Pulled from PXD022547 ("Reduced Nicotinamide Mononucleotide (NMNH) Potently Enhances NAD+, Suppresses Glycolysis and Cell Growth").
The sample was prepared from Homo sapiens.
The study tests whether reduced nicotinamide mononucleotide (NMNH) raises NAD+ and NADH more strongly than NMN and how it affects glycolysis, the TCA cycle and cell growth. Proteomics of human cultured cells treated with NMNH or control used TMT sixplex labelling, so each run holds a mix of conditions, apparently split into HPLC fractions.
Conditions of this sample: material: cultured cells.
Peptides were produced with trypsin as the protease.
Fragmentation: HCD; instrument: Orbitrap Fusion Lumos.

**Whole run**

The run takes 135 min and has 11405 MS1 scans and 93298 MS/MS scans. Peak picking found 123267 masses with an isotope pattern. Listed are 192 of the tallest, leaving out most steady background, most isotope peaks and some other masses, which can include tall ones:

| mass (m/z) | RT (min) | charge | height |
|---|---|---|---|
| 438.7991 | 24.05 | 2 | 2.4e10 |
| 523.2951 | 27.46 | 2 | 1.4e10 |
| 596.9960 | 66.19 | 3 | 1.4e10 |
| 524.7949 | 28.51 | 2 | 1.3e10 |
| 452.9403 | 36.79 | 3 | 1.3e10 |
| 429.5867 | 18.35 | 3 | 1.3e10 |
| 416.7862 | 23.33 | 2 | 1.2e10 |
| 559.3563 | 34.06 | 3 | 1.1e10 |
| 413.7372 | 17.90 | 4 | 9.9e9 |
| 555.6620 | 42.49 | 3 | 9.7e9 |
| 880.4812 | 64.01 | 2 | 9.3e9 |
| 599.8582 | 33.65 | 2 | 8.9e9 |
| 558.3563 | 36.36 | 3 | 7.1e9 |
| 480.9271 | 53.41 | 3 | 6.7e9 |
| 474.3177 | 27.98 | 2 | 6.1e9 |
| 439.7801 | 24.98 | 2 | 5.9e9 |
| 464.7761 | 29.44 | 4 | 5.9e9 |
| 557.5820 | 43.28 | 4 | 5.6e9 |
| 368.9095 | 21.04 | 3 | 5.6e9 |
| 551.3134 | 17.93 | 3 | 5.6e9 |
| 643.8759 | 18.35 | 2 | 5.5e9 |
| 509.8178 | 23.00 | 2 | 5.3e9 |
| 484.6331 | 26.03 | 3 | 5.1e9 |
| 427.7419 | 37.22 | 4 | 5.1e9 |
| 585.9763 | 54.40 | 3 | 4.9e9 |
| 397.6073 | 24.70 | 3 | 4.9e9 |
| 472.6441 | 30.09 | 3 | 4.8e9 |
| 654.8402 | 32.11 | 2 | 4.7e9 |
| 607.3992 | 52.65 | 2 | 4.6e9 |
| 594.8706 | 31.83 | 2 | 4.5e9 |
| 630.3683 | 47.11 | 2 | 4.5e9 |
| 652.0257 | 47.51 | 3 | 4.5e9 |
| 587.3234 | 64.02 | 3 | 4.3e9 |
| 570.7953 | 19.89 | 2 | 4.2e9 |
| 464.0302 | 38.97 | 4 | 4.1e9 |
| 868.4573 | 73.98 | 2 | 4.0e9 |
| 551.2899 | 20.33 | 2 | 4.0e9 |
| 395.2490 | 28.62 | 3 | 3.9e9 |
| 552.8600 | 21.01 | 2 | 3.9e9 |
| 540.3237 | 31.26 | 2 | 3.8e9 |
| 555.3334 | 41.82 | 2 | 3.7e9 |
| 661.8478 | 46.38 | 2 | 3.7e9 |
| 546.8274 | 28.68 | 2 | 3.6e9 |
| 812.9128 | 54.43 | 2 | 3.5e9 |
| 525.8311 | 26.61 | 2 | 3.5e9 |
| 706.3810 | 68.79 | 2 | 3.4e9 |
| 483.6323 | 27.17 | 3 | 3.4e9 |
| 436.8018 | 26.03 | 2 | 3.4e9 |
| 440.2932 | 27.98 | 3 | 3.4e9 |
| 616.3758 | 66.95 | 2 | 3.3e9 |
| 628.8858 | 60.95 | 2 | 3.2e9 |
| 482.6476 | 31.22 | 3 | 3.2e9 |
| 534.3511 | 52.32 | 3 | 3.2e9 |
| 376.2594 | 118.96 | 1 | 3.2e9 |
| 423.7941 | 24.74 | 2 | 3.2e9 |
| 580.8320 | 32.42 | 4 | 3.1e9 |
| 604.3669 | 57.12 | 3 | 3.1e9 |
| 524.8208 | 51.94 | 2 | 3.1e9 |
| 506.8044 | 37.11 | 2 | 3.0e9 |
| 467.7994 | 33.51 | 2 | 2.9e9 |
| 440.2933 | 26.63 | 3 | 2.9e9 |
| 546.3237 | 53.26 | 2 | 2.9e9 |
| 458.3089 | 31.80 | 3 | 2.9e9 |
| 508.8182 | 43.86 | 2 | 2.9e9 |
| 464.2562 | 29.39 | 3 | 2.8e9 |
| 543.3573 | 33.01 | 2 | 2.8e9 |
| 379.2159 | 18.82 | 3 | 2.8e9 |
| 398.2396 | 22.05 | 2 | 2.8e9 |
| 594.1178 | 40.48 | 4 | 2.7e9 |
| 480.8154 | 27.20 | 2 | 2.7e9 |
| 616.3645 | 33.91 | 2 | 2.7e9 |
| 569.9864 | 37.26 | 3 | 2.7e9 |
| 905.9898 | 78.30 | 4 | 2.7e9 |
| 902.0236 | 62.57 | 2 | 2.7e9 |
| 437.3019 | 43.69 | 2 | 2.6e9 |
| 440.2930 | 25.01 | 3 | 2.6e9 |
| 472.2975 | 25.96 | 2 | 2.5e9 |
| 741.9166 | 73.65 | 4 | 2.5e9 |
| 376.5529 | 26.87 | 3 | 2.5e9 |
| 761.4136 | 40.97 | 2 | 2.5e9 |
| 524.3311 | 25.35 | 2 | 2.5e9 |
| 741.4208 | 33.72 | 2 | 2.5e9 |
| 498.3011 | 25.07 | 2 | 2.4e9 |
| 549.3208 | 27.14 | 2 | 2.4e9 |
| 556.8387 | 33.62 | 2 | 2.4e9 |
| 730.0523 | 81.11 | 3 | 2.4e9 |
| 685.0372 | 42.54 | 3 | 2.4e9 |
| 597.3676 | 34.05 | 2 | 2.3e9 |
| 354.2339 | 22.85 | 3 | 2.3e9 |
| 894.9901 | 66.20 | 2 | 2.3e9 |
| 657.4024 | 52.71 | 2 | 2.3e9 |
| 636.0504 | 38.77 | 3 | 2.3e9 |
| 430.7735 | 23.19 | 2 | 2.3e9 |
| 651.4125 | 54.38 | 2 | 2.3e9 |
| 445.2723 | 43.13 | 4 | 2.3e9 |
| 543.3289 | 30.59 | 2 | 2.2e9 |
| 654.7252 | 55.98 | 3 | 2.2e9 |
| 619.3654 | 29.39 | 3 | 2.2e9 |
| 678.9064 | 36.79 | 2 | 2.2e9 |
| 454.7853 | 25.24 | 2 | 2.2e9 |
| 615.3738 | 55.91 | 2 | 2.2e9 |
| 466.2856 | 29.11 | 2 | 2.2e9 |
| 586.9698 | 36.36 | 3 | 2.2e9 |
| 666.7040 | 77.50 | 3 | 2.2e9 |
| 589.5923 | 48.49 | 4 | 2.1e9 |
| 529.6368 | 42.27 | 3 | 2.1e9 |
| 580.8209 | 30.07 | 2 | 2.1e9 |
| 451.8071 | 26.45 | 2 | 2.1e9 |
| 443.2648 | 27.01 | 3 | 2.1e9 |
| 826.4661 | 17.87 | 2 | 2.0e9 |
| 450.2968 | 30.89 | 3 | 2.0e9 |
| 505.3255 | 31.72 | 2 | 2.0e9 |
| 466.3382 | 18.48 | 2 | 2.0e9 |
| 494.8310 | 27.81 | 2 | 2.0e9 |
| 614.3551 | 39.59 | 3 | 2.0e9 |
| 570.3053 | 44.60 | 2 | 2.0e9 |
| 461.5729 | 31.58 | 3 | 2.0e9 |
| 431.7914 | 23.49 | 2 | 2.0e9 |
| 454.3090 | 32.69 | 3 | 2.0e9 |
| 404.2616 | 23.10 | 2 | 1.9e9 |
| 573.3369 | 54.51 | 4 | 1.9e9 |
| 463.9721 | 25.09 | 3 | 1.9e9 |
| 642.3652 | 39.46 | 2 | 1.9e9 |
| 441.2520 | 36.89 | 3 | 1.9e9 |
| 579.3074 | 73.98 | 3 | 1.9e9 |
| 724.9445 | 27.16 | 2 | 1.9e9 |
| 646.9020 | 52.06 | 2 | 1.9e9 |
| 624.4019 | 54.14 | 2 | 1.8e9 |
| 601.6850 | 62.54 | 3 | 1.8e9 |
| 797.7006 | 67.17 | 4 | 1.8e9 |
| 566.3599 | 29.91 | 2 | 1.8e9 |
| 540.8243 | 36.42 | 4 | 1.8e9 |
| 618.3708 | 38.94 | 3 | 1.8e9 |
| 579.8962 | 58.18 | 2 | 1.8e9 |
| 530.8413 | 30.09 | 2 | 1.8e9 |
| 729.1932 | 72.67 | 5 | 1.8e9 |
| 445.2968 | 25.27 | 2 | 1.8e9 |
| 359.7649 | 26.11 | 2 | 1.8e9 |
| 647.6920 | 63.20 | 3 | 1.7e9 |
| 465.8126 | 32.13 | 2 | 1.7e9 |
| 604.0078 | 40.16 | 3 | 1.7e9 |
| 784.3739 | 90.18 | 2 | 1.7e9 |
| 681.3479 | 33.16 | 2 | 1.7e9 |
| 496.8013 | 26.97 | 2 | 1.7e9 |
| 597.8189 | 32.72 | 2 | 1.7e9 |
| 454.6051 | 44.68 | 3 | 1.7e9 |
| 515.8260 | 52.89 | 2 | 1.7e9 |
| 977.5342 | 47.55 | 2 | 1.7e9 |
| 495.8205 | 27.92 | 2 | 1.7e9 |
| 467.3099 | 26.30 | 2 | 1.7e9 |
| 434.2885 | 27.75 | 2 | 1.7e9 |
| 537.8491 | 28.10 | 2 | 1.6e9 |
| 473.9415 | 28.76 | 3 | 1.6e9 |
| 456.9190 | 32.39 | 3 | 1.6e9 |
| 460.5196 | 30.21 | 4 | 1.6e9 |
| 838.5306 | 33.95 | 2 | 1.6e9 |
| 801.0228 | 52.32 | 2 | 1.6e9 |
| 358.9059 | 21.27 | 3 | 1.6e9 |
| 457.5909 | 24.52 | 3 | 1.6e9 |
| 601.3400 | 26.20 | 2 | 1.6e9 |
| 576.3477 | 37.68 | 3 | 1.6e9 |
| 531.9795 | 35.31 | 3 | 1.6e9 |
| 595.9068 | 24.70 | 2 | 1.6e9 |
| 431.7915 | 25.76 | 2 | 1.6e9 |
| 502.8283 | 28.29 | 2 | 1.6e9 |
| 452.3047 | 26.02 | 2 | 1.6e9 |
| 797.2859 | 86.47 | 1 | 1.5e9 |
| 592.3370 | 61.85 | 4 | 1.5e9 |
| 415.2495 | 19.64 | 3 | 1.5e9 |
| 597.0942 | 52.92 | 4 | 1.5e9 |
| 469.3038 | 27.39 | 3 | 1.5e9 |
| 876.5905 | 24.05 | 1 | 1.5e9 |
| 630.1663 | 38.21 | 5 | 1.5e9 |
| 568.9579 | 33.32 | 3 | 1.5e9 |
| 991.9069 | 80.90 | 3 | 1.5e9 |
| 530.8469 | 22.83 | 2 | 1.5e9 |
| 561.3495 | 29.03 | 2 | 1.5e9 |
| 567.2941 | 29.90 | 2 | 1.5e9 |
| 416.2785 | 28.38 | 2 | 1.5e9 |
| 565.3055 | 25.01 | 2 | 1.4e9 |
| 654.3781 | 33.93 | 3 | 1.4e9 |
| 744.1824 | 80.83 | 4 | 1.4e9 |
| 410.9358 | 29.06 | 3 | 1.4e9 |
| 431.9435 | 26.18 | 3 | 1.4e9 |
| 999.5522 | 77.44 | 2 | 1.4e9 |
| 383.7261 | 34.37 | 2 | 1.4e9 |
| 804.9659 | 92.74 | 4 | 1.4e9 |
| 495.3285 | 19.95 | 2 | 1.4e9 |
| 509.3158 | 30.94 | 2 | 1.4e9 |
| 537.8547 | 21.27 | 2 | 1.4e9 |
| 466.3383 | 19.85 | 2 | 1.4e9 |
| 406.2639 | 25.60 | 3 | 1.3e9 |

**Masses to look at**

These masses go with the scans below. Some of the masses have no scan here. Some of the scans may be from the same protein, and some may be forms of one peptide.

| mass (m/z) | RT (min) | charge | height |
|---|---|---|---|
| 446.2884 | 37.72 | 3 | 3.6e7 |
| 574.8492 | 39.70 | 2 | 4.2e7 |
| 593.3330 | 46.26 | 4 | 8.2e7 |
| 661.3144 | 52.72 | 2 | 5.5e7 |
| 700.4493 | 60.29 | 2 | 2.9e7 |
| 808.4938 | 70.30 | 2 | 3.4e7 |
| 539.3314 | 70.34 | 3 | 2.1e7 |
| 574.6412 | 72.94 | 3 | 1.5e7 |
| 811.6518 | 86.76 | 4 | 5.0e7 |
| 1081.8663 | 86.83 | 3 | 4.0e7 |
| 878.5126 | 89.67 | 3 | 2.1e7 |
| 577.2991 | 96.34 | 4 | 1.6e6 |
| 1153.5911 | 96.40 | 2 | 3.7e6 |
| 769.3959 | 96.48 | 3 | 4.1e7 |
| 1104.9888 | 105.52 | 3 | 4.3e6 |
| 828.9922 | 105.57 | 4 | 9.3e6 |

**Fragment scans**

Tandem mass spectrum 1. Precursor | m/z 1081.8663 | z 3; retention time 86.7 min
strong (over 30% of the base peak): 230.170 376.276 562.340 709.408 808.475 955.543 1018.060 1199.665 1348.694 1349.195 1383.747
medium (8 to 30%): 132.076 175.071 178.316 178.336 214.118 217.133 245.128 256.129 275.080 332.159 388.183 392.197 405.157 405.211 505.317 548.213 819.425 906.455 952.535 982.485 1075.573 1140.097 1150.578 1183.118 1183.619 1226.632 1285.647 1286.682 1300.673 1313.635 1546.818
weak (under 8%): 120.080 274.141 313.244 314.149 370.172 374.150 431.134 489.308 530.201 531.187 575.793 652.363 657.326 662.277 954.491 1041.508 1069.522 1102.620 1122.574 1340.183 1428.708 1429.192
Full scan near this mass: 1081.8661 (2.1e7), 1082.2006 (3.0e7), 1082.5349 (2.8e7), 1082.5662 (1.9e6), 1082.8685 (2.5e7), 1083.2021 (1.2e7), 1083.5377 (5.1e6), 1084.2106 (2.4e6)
Peak assignments:
  120.08 immonium F
  175.07 b2
  214.12 int VN
  217.13 int PF-CO
  230.17 intact tag
  245.13 int PF
  256.13 b3-H2O
  274.14 b3
  275.08 int NC(cam)
  314.15 int PFS-H2O
  332.16 int PFS
  370.17 b4-H2O
  374.15 int VNC(cam)
  376.28 y1
  388.18 b4
  392.20 int PFF
  405.16 int C(cam)PF
  489.31 int MK(tmt)
  505.32 y2
  530.20 b5-H2O
  531.19 b5-NH3
  548.21 b5
  562.34 y3
  662.28 int PFSSQD
  709.41 y4
  808.48 y5
  952.54 y12^2+
  955.54 y6
  1018.06 y13^2+
  1075.57 y14^2+
  1102.62 y7
  1183.12 y16^2+
  1183.62 y16^2+ M+1
  1199.67 y8
  1226.63 y17^2+
  1340.18 y19-NH3^2+
  1348.69 y19^2+
  1349.20 y19^2+ M+1
  1383.75 y10
  1428.71 y20^2+
  1546.82 y11
Top candidate: SSVNC(cam)PFSSQDMK(tmt)YPSPFFVFGEK(tmt)
ID confidence: 0.99

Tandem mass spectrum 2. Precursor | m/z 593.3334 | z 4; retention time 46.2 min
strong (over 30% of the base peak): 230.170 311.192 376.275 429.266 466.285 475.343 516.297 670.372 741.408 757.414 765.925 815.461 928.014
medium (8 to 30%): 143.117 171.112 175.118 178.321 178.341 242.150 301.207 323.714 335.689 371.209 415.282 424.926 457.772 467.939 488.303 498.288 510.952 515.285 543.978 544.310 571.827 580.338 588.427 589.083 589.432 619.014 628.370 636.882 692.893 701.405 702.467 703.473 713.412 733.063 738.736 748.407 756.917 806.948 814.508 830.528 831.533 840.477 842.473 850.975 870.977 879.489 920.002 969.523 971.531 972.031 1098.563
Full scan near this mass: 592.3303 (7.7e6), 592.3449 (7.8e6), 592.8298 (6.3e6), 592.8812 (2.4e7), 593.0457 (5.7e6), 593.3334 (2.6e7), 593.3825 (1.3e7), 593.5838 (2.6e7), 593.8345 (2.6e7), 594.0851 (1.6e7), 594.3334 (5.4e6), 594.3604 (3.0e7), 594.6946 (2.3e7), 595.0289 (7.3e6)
Peak assignments:
  143.12 int AV-CO
  171.11 int AV
  175.12 y1
  230.17 intact tag
  301.21 b1
  311.19 y5^3+
  323.71 y3^2+
  424.93 y8^3+
  429.27 b2
  457.77 y5-NH3^2+
  466.29 y5^2+
  467.94 y9^3+
  488.30 a3
  498.29 b3-H2O
  510.95 y10^3+
  515.29 y6-NH3^2+
  516.30 b3
  543.98 y11^3+
  544.31 y11^3+ M+1
  571.83 y7-NH3^2+
  580.34 y7^2+
  589.08 parent-NH3^4+
  619.01 y14^3+
  628.37 y8-NH3^2+
  636.88 y8^2+
  670.37 b5
  692.89 y9-NH3^2+
  701.41 y9^2+
  713.41 a6
  741.41 b6
  756.92 y10-H2O^2+
  757.41 y10-NH3^2+
  765.93 y10^2+
  806.95 y11-NH3^2+
  815.46 y11^2+
  840.48 b7
  850.98 y12^2+
  870.98 y13-NH3^2+
  879.49 y13^2+
  928.01 y14^2+
  969.52 b8
  971.53 y15^2+
  972.03 y15^2+ M+1
  1098.56 b9
Top candidate: (tmt)-AQSPGAVEEILDRENK(tmt)R
ID confidence: 0.99

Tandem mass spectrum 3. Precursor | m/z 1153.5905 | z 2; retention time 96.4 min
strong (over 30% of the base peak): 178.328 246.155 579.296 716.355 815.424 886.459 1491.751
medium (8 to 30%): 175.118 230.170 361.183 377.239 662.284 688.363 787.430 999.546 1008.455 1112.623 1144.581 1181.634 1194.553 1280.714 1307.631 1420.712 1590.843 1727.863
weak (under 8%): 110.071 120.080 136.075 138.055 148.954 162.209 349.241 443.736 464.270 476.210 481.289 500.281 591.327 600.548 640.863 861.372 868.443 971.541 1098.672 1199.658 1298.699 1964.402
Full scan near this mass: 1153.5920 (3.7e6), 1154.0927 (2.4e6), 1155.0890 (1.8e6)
Peak assignments:
  110.07 immonium H
  120.08 immonium F
  175.12 y1
  230.17 intact tag
  246.16 y2
  349.24 a1
  361.18 y3
  377.24 b1
  464.27 b2
  476.21 y4
  579.30 b3
  591.33 b9-H2O^2+
  640.86 b10-H2O^2+
  662.28 y5
  688.36 a4
  716.36 b4
  787.43 b12^2+
  815.42 b5
  861.37 y7
  868.44 b6-H2O
  886.46 b6
  999.55 b7
  1008.46 y8
  1112.62 b8
  1144.58 parent-H2O^2+
  1181.63 b9-H2O
  1194.55 y10
  1199.66 b9
  1280.71 b10-H2O
  1307.63 y11
  1420.71 y12
  1491.75 y13
  1590.84 y14
  1727.86 y15
Top candidate: (tmt)-FSDHVALLSVFQAWDDAR
ID confidence: 0.99

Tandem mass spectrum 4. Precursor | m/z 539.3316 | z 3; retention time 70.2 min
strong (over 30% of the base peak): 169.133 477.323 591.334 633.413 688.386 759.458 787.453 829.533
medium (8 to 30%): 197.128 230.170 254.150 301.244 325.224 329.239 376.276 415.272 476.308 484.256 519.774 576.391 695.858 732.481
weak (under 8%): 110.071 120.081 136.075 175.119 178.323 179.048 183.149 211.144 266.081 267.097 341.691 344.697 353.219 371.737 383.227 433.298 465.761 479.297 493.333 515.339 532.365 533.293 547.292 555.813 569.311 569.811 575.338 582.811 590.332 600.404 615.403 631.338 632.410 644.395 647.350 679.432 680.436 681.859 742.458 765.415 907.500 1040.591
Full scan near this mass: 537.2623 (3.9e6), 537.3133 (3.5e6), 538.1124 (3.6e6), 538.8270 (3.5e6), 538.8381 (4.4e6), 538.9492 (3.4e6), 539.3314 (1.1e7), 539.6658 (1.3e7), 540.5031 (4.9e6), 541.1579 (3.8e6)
Peak assignments:
  120.08 immonium F
  169.13 int PV-CO
  197.13 int PV
  230.17 intact tag
  254.15 int PVG
  301.24 a1
  329.24 b1
  353.22 int VPVG
  376.28 y1
  415.27 y6^2+
  476.31 b2
  477.32 y2
  576.39 y3
  591.33 b3
  615.40 y4-H2O
  633.41 y4
  688.39 b4
  732.48 y5
  759.46 a5
  787.45 b5
  829.53 y6
  1040.59 b8
Top candidate: (tmt)-VFDPVPVGVTK(tmt)
ID confidence: 0.99

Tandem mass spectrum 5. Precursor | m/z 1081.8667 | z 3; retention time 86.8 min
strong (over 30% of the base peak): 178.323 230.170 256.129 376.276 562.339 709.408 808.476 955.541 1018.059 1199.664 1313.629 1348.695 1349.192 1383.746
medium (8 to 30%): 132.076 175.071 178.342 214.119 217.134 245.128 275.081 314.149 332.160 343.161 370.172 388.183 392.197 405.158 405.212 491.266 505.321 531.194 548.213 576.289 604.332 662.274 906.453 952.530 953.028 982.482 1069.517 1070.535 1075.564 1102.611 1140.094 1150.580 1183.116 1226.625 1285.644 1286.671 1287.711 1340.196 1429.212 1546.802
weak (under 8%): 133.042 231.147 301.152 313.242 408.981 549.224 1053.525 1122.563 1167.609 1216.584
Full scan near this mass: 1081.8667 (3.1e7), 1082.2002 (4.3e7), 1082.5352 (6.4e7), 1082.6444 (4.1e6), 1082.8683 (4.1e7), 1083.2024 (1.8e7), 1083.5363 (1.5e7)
The same precursor as scan 1 and at about the same time. The peaks in common include that scan's y10, y11, y12^2+, y13^2+, y14^2+, y16^2+, y17^2+ and y19^2+.
Peak assignments:
  133.04 immonium C(cam)
  175.07 b2
  214.12 int VN
  217.13 int PF-CO
  230.17 intact tag
  245.13 int PF
  256.13 b3-H2O
  275.08 int NC(cam)
  301.15 int SVN
  314.15 int PFS-H2O
  332.16 int PFS
  370.17 b4-H2O
  376.28 y1
  388.18 b4
  392.20 int PFF
  405.16 int C(cam)PF
  491.27 int PFFV
  505.32 y2
  548.21 b5
  562.34 y3
  604.33 int DMK(tmt)
  662.27 int PFSSQD
  709.41 y4
  808.48 y5
  952.53 y12^2+
  953.03 y12^2+ M+1
  955.54 y6
  1018.06 y13^2+
  1075.56 y14^2+
  1102.61 y7
  1183.12 y16^2+
  1199.66 y8
  1226.63 y17^2+
  1348.70 y19^2+
  1349.19 y19^2+ M+1
  1383.75 y10
  1546.80 y11
Top candidate: SSVNC(cam)PFSSQDMK(tmt)YPSPFFVFGEK(tmt)
ID confidence: 0.99

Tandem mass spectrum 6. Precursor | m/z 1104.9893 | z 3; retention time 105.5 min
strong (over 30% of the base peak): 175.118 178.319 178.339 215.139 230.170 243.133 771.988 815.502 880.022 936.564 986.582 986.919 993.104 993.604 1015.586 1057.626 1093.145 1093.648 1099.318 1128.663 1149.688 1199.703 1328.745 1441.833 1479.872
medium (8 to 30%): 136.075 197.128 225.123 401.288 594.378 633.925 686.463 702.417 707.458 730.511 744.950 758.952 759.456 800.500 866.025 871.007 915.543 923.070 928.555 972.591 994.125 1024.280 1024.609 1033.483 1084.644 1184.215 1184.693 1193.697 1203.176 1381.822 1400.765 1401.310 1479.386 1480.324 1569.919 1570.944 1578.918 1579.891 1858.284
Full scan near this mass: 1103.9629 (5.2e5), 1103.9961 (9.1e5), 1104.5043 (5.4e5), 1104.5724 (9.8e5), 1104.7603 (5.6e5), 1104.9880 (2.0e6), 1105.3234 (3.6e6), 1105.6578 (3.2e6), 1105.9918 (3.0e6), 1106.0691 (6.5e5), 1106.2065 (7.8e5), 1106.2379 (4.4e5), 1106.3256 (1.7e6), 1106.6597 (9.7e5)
Peak assignments:
  175.12 y1
  197.13 int PV
  215.14 a2
  225.12 b2-H2O
  230.17 intact tag
  243.13 b2
  401.29 y3
  633.93 b7^2+
  707.46 b8^2+
  771.99 b9^2+
  800.50 y7
  815.50 b10^2+
  880.02 b11^2+
  928.56 y8
  936.56 b12^2+
  986.58 y22^3+
  986.92 y22^3+ M+1
  993.10 b13^2+
  993.60 b13^2+ M+1
  1015.59 y9
  1024.28 y23^3+
  1024.61 y23^3+ M+1
  1057.63 b14^2+
  1093.15 b15^2+
  1093.65 b15^2+ M+1
  1099.32 parent-NH3^3+
  1128.66 y10
  1149.69 b16^2+
  1184.69 b17-NH3^2+
  1199.70 y11
  1328.75 y12
  1441.83 y13
  1569.92 b24^2+
Top candidate: ELLPVK(tmt)K(tmt)FESEILEAISQNSVVIIR
ID confidence: 0.99

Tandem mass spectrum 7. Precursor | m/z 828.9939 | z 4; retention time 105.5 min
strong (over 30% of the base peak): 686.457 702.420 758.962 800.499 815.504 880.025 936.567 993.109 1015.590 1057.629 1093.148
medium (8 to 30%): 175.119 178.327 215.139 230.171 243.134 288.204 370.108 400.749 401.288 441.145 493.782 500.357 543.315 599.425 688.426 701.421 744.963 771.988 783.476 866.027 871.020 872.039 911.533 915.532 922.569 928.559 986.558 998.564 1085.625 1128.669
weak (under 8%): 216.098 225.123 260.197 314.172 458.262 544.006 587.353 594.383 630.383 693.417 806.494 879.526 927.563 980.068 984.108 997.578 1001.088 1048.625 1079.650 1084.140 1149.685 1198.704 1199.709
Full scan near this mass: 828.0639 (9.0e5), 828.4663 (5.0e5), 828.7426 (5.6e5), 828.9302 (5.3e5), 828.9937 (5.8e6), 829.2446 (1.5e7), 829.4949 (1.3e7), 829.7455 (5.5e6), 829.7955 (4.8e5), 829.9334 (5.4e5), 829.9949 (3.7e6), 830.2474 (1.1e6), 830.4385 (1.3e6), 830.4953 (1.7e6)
The same neutral mass as scan 6, at another charge and at about the same time. Shared peaks include that scan's b16^2+, y1, y3, y7, y8, y9, y10 and y11.
Peak assignments:
  175.12 y1
  215.14 a2
  216.10 int SQ
  225.12 b2-H2O
  230.17 intact tag
  243.13 b2
  288.20 y2
  314.17 int LEA
  400.75 y7^2+
  401.29 y3
  500.36 y4
  544.01 b10^3+
  599.43 y5
  686.46 y6
  771.99 b9^2+
  783.48 y7-NH3
  800.50 y7
  806.49 b10-H2O^2+
  815.50 b10^2+
  871.02 b11-H2O^2+
  880.03 b11^2+
  911.53 y8-NH3
  927.56 b12-H2O^2+
  928.56 y8
  936.57 b12^2+
  984.11 b13-H2O^2+
  993.11 b13^2+
  997.58 y9-H2O
  998.56 y9-NH3
  1015.59 y9
  1048.63 b14-H2O^2+
  1057.63 b14^2+
  1084.14 b15-H2O^2+
  1093.15 b15^2+
  1128.67 y10
  1149.69 b16^2+
  1199.71 y11
Top candidate: ELLPVK(tmt)K(tmt)FESEILEAISQNSVVIIR
ID confidence: 0.99

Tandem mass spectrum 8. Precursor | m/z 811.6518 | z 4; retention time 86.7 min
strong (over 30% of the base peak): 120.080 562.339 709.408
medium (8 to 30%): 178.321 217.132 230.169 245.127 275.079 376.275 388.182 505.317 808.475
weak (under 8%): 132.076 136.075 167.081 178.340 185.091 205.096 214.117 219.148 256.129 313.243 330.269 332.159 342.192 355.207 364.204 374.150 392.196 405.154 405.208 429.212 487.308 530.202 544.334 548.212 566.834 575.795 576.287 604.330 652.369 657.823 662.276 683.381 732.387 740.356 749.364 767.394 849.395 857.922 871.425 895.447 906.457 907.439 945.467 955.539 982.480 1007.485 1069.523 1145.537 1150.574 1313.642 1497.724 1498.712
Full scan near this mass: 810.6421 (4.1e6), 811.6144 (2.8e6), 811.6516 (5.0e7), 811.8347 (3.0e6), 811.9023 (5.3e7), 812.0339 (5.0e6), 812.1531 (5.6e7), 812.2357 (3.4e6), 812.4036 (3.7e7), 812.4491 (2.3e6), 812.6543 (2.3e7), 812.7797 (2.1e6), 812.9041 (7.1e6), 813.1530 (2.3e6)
The same neutral mass as scan 5, at another charge and at about the same time. Shared peaks include that scan's b4, b5, y1, y2, y3, y4, y5 and y6.
Peak assignments:
  120.08 immonium F
  136.08 immonium Y
  167.08 int PS-H2O
  185.09 int PS
  205.10 int FG
  214.12 int VN
  217.13 int PF-CO
  230.17 intact tag
  245.13 int PF
  256.13 b3-H2O
  275.08 int NC(cam)
  332.16 int PFS
  355.21 y4^2+
  374.15 int VNC(cam)
  376.28 y1
  388.18 b4
  392.20 int PFF
  429.21 int PSPF
  487.31 y2-H2O
  505.32 y2
  530.20 b5-H2O
  544.33 y3-H2O
  548.21 b5
  562.34 y3
  604.33 int DMK(tmt)
  652.37 int MK(tmt)Y
  662.28 int PFSSQD
  709.41 y4
  732.39 int QDMK(tmt)
  767.39 int DMK(tmt)Y
  808.48 y5
  849.40 b13^2+
  955.54 y6
Top candidate: SSVNC(cam)PFSSQDMK(tmt)YPSPFFVFGEK(tmt)
ID confidence: 0.90

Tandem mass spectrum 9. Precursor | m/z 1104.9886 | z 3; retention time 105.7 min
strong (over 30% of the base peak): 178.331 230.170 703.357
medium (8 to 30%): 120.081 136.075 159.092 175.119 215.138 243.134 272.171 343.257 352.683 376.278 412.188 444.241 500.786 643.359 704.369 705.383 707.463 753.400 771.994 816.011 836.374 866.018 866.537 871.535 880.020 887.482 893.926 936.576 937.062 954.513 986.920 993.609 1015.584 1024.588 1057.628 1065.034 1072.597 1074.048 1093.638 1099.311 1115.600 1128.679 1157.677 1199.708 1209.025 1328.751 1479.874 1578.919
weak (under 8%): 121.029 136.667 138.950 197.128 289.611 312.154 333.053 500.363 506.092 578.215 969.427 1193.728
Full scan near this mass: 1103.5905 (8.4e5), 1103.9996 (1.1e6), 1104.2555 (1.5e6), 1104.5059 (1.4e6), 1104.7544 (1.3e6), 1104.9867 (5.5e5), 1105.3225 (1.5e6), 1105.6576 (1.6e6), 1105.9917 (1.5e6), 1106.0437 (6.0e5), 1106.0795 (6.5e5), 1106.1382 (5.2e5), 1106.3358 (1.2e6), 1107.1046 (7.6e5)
Same precursor as scan 6 and at about the same time. Shared peaks include that scan's b11^2+, b12^2+, b14^2+, y1, y9, y10, y11 and y12.
Peak assignments:
  120.08 immonium F
  175.12 y1
  215.14 a2
  230.17 intact tag
  243.13 b2
  500.36 y4
  707.46 b8^2+
  771.99 b9^2+
  880.02 b11^2+
  936.58 b12^2+
  1015.58 y9
  1057.63 b14^2+
  1099.31 parent-NH3^3+
  1128.68 y10
  1199.71 y11
  1328.75 y12
Top candidate: ELLPVK(tmt)K(tmt)FESEILEAISQNSVVIIR
ID confidence: 0.90

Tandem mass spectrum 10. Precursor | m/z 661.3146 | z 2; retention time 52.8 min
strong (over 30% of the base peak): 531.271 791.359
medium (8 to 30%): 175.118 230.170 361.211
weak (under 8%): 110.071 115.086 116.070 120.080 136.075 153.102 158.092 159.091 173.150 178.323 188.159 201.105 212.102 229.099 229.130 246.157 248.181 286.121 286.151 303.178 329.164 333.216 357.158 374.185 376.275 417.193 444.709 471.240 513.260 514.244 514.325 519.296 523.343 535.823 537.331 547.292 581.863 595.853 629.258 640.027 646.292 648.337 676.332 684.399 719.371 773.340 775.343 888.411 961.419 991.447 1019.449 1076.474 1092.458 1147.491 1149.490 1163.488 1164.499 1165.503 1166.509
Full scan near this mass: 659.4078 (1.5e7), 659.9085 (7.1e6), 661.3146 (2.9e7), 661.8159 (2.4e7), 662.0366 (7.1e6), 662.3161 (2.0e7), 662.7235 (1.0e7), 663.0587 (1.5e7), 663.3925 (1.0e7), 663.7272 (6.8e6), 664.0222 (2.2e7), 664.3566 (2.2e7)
Peak assignments:
  158.09 y1-NH3
  159.09 immonium W
  175.12 y1
  201.11 int PM-CO
  229.10 int PM
  229.13 y2-NH3
  230.17 intact tag
  246.16 y2
  286.12 int PMG
  286.15 y3-NH3
  303.18 y3
  333.22 a1
  357.16 int PMGA
  361.21 b1
  417.19 y4-NH3
  514.24 y5-NH3
  519.30 a2
  531.27 y5
  547.29 b2
  646.29 y6
  648.34 a3
  676.33 b3
  773.34 b4-H2O
  775.34 y7
  791.36 b4
  888.41 b5
  961.42 y8
  1019.45 b6
  1076.47 b7
Top candidate: (tmt)-MWEDPMGAR
ID confidence: 0.99

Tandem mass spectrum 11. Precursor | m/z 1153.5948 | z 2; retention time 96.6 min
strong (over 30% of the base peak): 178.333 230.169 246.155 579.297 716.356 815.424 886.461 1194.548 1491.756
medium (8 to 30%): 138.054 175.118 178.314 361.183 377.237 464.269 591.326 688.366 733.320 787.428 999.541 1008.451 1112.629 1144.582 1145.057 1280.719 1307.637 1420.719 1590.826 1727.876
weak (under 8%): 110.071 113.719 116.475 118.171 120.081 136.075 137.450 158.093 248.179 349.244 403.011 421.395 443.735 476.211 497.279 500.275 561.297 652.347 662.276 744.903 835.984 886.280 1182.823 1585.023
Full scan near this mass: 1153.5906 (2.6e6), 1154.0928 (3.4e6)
The same precursor as scan 3 and at about the same time. Shared peaks include scan 3's y4, y8, y10, y11, y12, y13, y14 and y15.
Peak assignments:
  110.07 immonium H
  120.08 immonium F
  158.09 y1-NH3
  175.12 y1
  230.17 intact tag
  246.16 y2
  349.24 a1
  361.18 y3
  377.24 b1
  464.27 b2
  476.21 y4
  579.30 b3
  591.33 b9-H2O^2+
  716.36 b4
  733.32 y6
  787.43 b12^2+
  815.42 b5
  886.46 b6
  999.54 b7
  1008.45 y8
  1112.63 b8
  1144.58 parent-H2O^2+
  1194.55 y10
  1280.72 b10-H2O
  1307.64 y11
  1420.72 y12
  1491.76 y13
  1590.83 y14
  1727.88 y15
Top candidate: (tmt)-FSDHVALLSVFQAWDDAR
ID confidence: 0.99

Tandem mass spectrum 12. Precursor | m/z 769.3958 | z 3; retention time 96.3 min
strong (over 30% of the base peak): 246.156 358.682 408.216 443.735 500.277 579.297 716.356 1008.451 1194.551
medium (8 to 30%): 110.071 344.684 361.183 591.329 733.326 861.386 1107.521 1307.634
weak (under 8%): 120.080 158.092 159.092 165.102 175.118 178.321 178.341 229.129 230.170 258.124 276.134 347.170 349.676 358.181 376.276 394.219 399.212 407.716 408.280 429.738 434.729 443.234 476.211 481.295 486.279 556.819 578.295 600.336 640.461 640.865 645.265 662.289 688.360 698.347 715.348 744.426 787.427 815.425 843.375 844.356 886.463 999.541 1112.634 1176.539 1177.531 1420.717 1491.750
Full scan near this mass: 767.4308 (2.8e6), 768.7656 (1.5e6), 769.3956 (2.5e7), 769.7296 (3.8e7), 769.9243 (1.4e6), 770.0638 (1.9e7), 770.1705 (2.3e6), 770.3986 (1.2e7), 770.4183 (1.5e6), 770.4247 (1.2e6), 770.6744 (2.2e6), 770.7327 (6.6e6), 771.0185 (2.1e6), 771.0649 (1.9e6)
Same neutral mass as scan 3, in a different charge state and at about the same time. Recurring here: that scan's y4, y5, y7, y8, y10, y11, y12 and y13.
Peak assignments:
  110.07 immonium H
  120.08 immonium F
  158.09 y1-NH3
  159.09 immonium W
  175.12 y1
  229.13 y2-NH3
  230.17 intact tag
  246.16 y2
  258.12 int AW
  276.13 int FQ
  347.17 int FQA
  349.68 b4-H2O^2+
  358.68 b4^2+
  361.18 y3
  399.21 b5-H2O^2+
  408.22 b5^2+
  434.73 b6-H2O^2+
  443.74 b6^2+
  476.21 y4
  500.28 b7^2+
  556.82 b8^2+
  579.30 b3
  591.33 b9-H2O^2+
  600.34 b9^2+
  640.87 b10-H2O^2+
  645.27 y5-NH3
  662.29 y5
  688.36 a4
  698.35 b4-H2O
  716.36 b4
  733.33 y6
  787.43 b12^2+
  815.43 b5
  843.38 y7-H2O
  844.36 y7-NH3
  861.39 y7
  886.46 b6
  999.54 b7
  1008.45 y8
  1107.52 y9
  1112.63 b8
  1176.54 y10-H2O
  1177.53 y10-NH3
  1194.55 y10
  1307.63 y11
  1420.72 y12
  1491.75 y13
Top candidate: (tmt)-FSDHVALLSVFQAWDDAR
ID confidence: 0.99

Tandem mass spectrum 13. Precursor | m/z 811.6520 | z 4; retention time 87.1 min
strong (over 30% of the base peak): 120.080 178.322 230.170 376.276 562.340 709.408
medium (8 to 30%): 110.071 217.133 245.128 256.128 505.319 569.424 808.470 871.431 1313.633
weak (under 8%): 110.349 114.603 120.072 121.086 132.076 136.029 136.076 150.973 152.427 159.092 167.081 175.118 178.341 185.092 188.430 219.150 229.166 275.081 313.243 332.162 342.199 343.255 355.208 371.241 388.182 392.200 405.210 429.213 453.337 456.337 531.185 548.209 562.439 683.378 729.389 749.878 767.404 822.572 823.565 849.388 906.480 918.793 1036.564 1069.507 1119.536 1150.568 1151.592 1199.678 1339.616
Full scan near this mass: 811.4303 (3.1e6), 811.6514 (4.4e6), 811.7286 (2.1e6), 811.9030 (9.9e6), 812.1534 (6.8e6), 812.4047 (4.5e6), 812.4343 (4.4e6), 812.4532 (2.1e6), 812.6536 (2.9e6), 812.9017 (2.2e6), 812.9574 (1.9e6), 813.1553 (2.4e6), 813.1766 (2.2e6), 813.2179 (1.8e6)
The same neutral mass as scan 5, in a different charge state and at about the same time. The peaks in common include scan 5's b4, b5, y1, y2, y3, y4, y5 and y8.
Peak assignments:
  120.08 immonium F
  121.09 immonium F M+1
  136.08 immonium Y
  167.08 int PS-H2O
  185.09 int PS
  217.13 int PF-CO
  230.17 intact tag
  245.13 int PF
  256.13 b3-H2O
  275.08 int NC(cam)
  332.16 int PFS
  355.21 y4^2+
  376.28 y1
  388.18 b4
  429.21 int PSPF
  505.32 y2
  531.19 b5-NH3
  548.21 b5
  562.34 y3
  683.38 y10-H2O^2+
  709.41 y4
  808.47 y5
  849.39 b13^2+
  1199.68 y8
Top candidate: SSVNC(cam)PFSSQDMK(tmt)YPSPFFVFGEK(tmt)
ID confidence: 0.90

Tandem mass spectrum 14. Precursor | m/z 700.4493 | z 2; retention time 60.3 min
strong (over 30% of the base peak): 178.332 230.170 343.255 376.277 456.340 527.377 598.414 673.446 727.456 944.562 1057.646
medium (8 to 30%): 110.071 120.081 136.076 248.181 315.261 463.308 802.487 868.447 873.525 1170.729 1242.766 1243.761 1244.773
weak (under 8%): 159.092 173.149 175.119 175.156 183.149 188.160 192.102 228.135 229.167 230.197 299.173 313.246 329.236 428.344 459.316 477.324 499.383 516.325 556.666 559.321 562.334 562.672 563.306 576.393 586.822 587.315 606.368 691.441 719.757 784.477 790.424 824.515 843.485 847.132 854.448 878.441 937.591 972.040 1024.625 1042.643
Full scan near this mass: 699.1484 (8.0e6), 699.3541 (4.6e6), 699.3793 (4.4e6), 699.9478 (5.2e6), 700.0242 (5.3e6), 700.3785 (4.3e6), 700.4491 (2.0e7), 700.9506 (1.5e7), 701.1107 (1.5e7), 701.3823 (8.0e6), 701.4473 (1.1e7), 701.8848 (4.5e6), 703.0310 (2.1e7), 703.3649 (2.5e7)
Peak assignments:
  230.17 intact tag
  315.26 a1
  343.26 b1
  376.28 y1
  428.34 a2
  456.34 b2
  463.31 y2
  499.38 a3
  527.38 b3
  576.39 y3
  598.41 b4
  673.45 y4
  691.44 parent-H2O^2+
  727.46 b5
  784.48 y5-H2O
  802.49 y5
  824.52 b6
  873.53 y6
  937.59 b7
  944.56 y7
  1024.63 b8
  1057.65 y8
Top candidate: (tmt)-LLAAEPLSK(tmt)
ID confidence: 0.99

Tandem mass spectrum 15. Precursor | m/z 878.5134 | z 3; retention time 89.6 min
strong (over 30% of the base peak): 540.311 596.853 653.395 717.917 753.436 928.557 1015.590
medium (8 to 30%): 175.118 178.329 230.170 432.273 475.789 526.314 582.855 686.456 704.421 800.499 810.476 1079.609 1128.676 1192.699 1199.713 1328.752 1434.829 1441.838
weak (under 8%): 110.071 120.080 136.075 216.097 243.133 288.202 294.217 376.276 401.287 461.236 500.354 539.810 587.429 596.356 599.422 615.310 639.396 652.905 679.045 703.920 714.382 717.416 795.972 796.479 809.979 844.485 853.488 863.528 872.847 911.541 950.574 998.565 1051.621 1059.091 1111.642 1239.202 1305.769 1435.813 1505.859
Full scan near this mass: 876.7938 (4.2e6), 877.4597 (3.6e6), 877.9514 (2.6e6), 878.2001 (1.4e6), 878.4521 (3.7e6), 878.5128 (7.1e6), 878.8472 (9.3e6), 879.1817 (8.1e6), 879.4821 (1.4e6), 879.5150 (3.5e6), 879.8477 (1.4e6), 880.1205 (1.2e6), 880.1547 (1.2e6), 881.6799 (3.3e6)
Relative to scan 9, this peptide measures about 679.43 Da lighter. The peaks in common include that scan's y1, y4, y9, y10, y11 and y12. Moved by the same mass, divided by the ion's charge: that scan's b9^2+ to 432.27 (b3^2+ here), b11^2+ to 540.31 (b5^2+ here), b12^2+ to 596.85 (b6^2+ here), b14^2+ to 717.92 (b8^2+ here).
Peak assignments:
  120.08 immonium F
  175.12 y1
  216.10 int SQ
  230.17 intact tag
  243.13 int EI
  288.20 y2
  294.22 b1^2+
  401.29 y3
  432.27 b3^2+
  475.79 b4^2+
  500.35 y4
  540.31 b5^2+
  587.43 b1
  596.85 b6^2+
  599.42 y5
  653.40 b7^2+
  686.46 y6
  717.92 b8^2+
  753.44 b9^2+
  800.50 y7
  809.98 b10^2+
  810.48 b10^2+ M+1
  844.49 b11-H2O^2+
  853.49 b11^2+
  872.85 parent-NH3^3+
  928.56 y8
  950.57 b4
  998.57 y9-NH3
  1015.59 y9
  1051.62 a5
  1079.61 b5
  1111.64 y10-NH3
  1128.68 y10
  1192.70 b6
  1199.71 y11
  1328.75 y12
  1434.83 b8
  1441.84 y13
  1505.86 b9
Top candidate: (tmt)-K(tmt)FESEILEAISQNSVVIIR
ID confidence: 0.99

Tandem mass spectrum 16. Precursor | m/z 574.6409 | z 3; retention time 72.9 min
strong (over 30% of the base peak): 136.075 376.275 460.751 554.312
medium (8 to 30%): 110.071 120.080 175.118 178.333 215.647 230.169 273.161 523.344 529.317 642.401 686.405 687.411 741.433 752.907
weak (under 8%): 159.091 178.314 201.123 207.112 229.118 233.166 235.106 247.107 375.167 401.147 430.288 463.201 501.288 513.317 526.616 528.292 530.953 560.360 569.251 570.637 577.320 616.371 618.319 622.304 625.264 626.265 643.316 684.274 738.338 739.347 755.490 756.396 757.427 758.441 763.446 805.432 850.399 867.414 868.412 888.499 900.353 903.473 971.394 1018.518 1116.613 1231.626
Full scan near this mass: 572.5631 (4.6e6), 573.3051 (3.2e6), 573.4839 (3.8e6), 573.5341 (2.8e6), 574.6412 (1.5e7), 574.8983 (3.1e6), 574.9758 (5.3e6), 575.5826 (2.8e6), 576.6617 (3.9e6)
Peak assignments: none
Top candidate: unidentified

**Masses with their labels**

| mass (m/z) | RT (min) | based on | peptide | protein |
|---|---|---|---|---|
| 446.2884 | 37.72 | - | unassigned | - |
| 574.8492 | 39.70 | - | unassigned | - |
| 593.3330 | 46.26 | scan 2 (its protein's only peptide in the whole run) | (tmt)-AQSPGAVEEILDRENK(tmt)R | BET1L (rests on one peptide) |
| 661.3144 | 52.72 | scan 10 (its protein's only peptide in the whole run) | (tmt)-MWEDPMGAR | AKAP8L (rests on one peptide) |
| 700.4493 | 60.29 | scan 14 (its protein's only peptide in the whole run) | (tmt)-LLAAEPLSK(tmt) | COLGALT1 (rests on one peptide) |
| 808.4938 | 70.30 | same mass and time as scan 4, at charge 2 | (tmt)-VFDPVPVGVTK(tmt) | DHX9 |
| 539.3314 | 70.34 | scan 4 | (tmt)-VFDPVPVGVTK(tmt) | DHX9 |
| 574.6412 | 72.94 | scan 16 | unassigned | - |
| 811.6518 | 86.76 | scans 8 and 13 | SSVNC(cam)PFSSQDMK(tmt)YPSPFFVFGEK(tmt) | DHX9 |
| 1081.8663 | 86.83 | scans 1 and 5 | SSVNC(cam)PFSSQDMK(tmt)YPSPFFVFGEK(tmt) | DHX9 |
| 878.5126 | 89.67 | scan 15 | (tmt)-K(tmt)FESEILEAISQNSVVIIR | DHX9 |
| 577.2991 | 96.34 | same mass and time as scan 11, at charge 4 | (tmt)-FSDHVALLSVFQAWDDAR | DHX9 |
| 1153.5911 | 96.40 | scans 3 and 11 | (tmt)-FSDHVALLSVFQAWDDAR | DHX9 |
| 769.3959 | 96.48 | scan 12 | (tmt)-FSDHVALLSVFQAWDDAR | DHX9 |
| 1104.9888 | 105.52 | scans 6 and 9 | ELLPVK(tmt)K(tmt)FESEILEAISQNSVVIIR | DHX9 |
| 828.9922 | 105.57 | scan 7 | ELLPVK(tmt)K(tmt)FESEILEAISQNSVVIIR | DHX9 |

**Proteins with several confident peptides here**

- Scans 1, 3, 4, 5, 6, 7, 8, 9, 11, 12, 13 and 15: 5 peptides of ATP-dependent RNA helicase A (DHX9, Q08211). These scans cover residues 386-410, 698-708, 912-929 and 1025-1048 of its 1270 residues.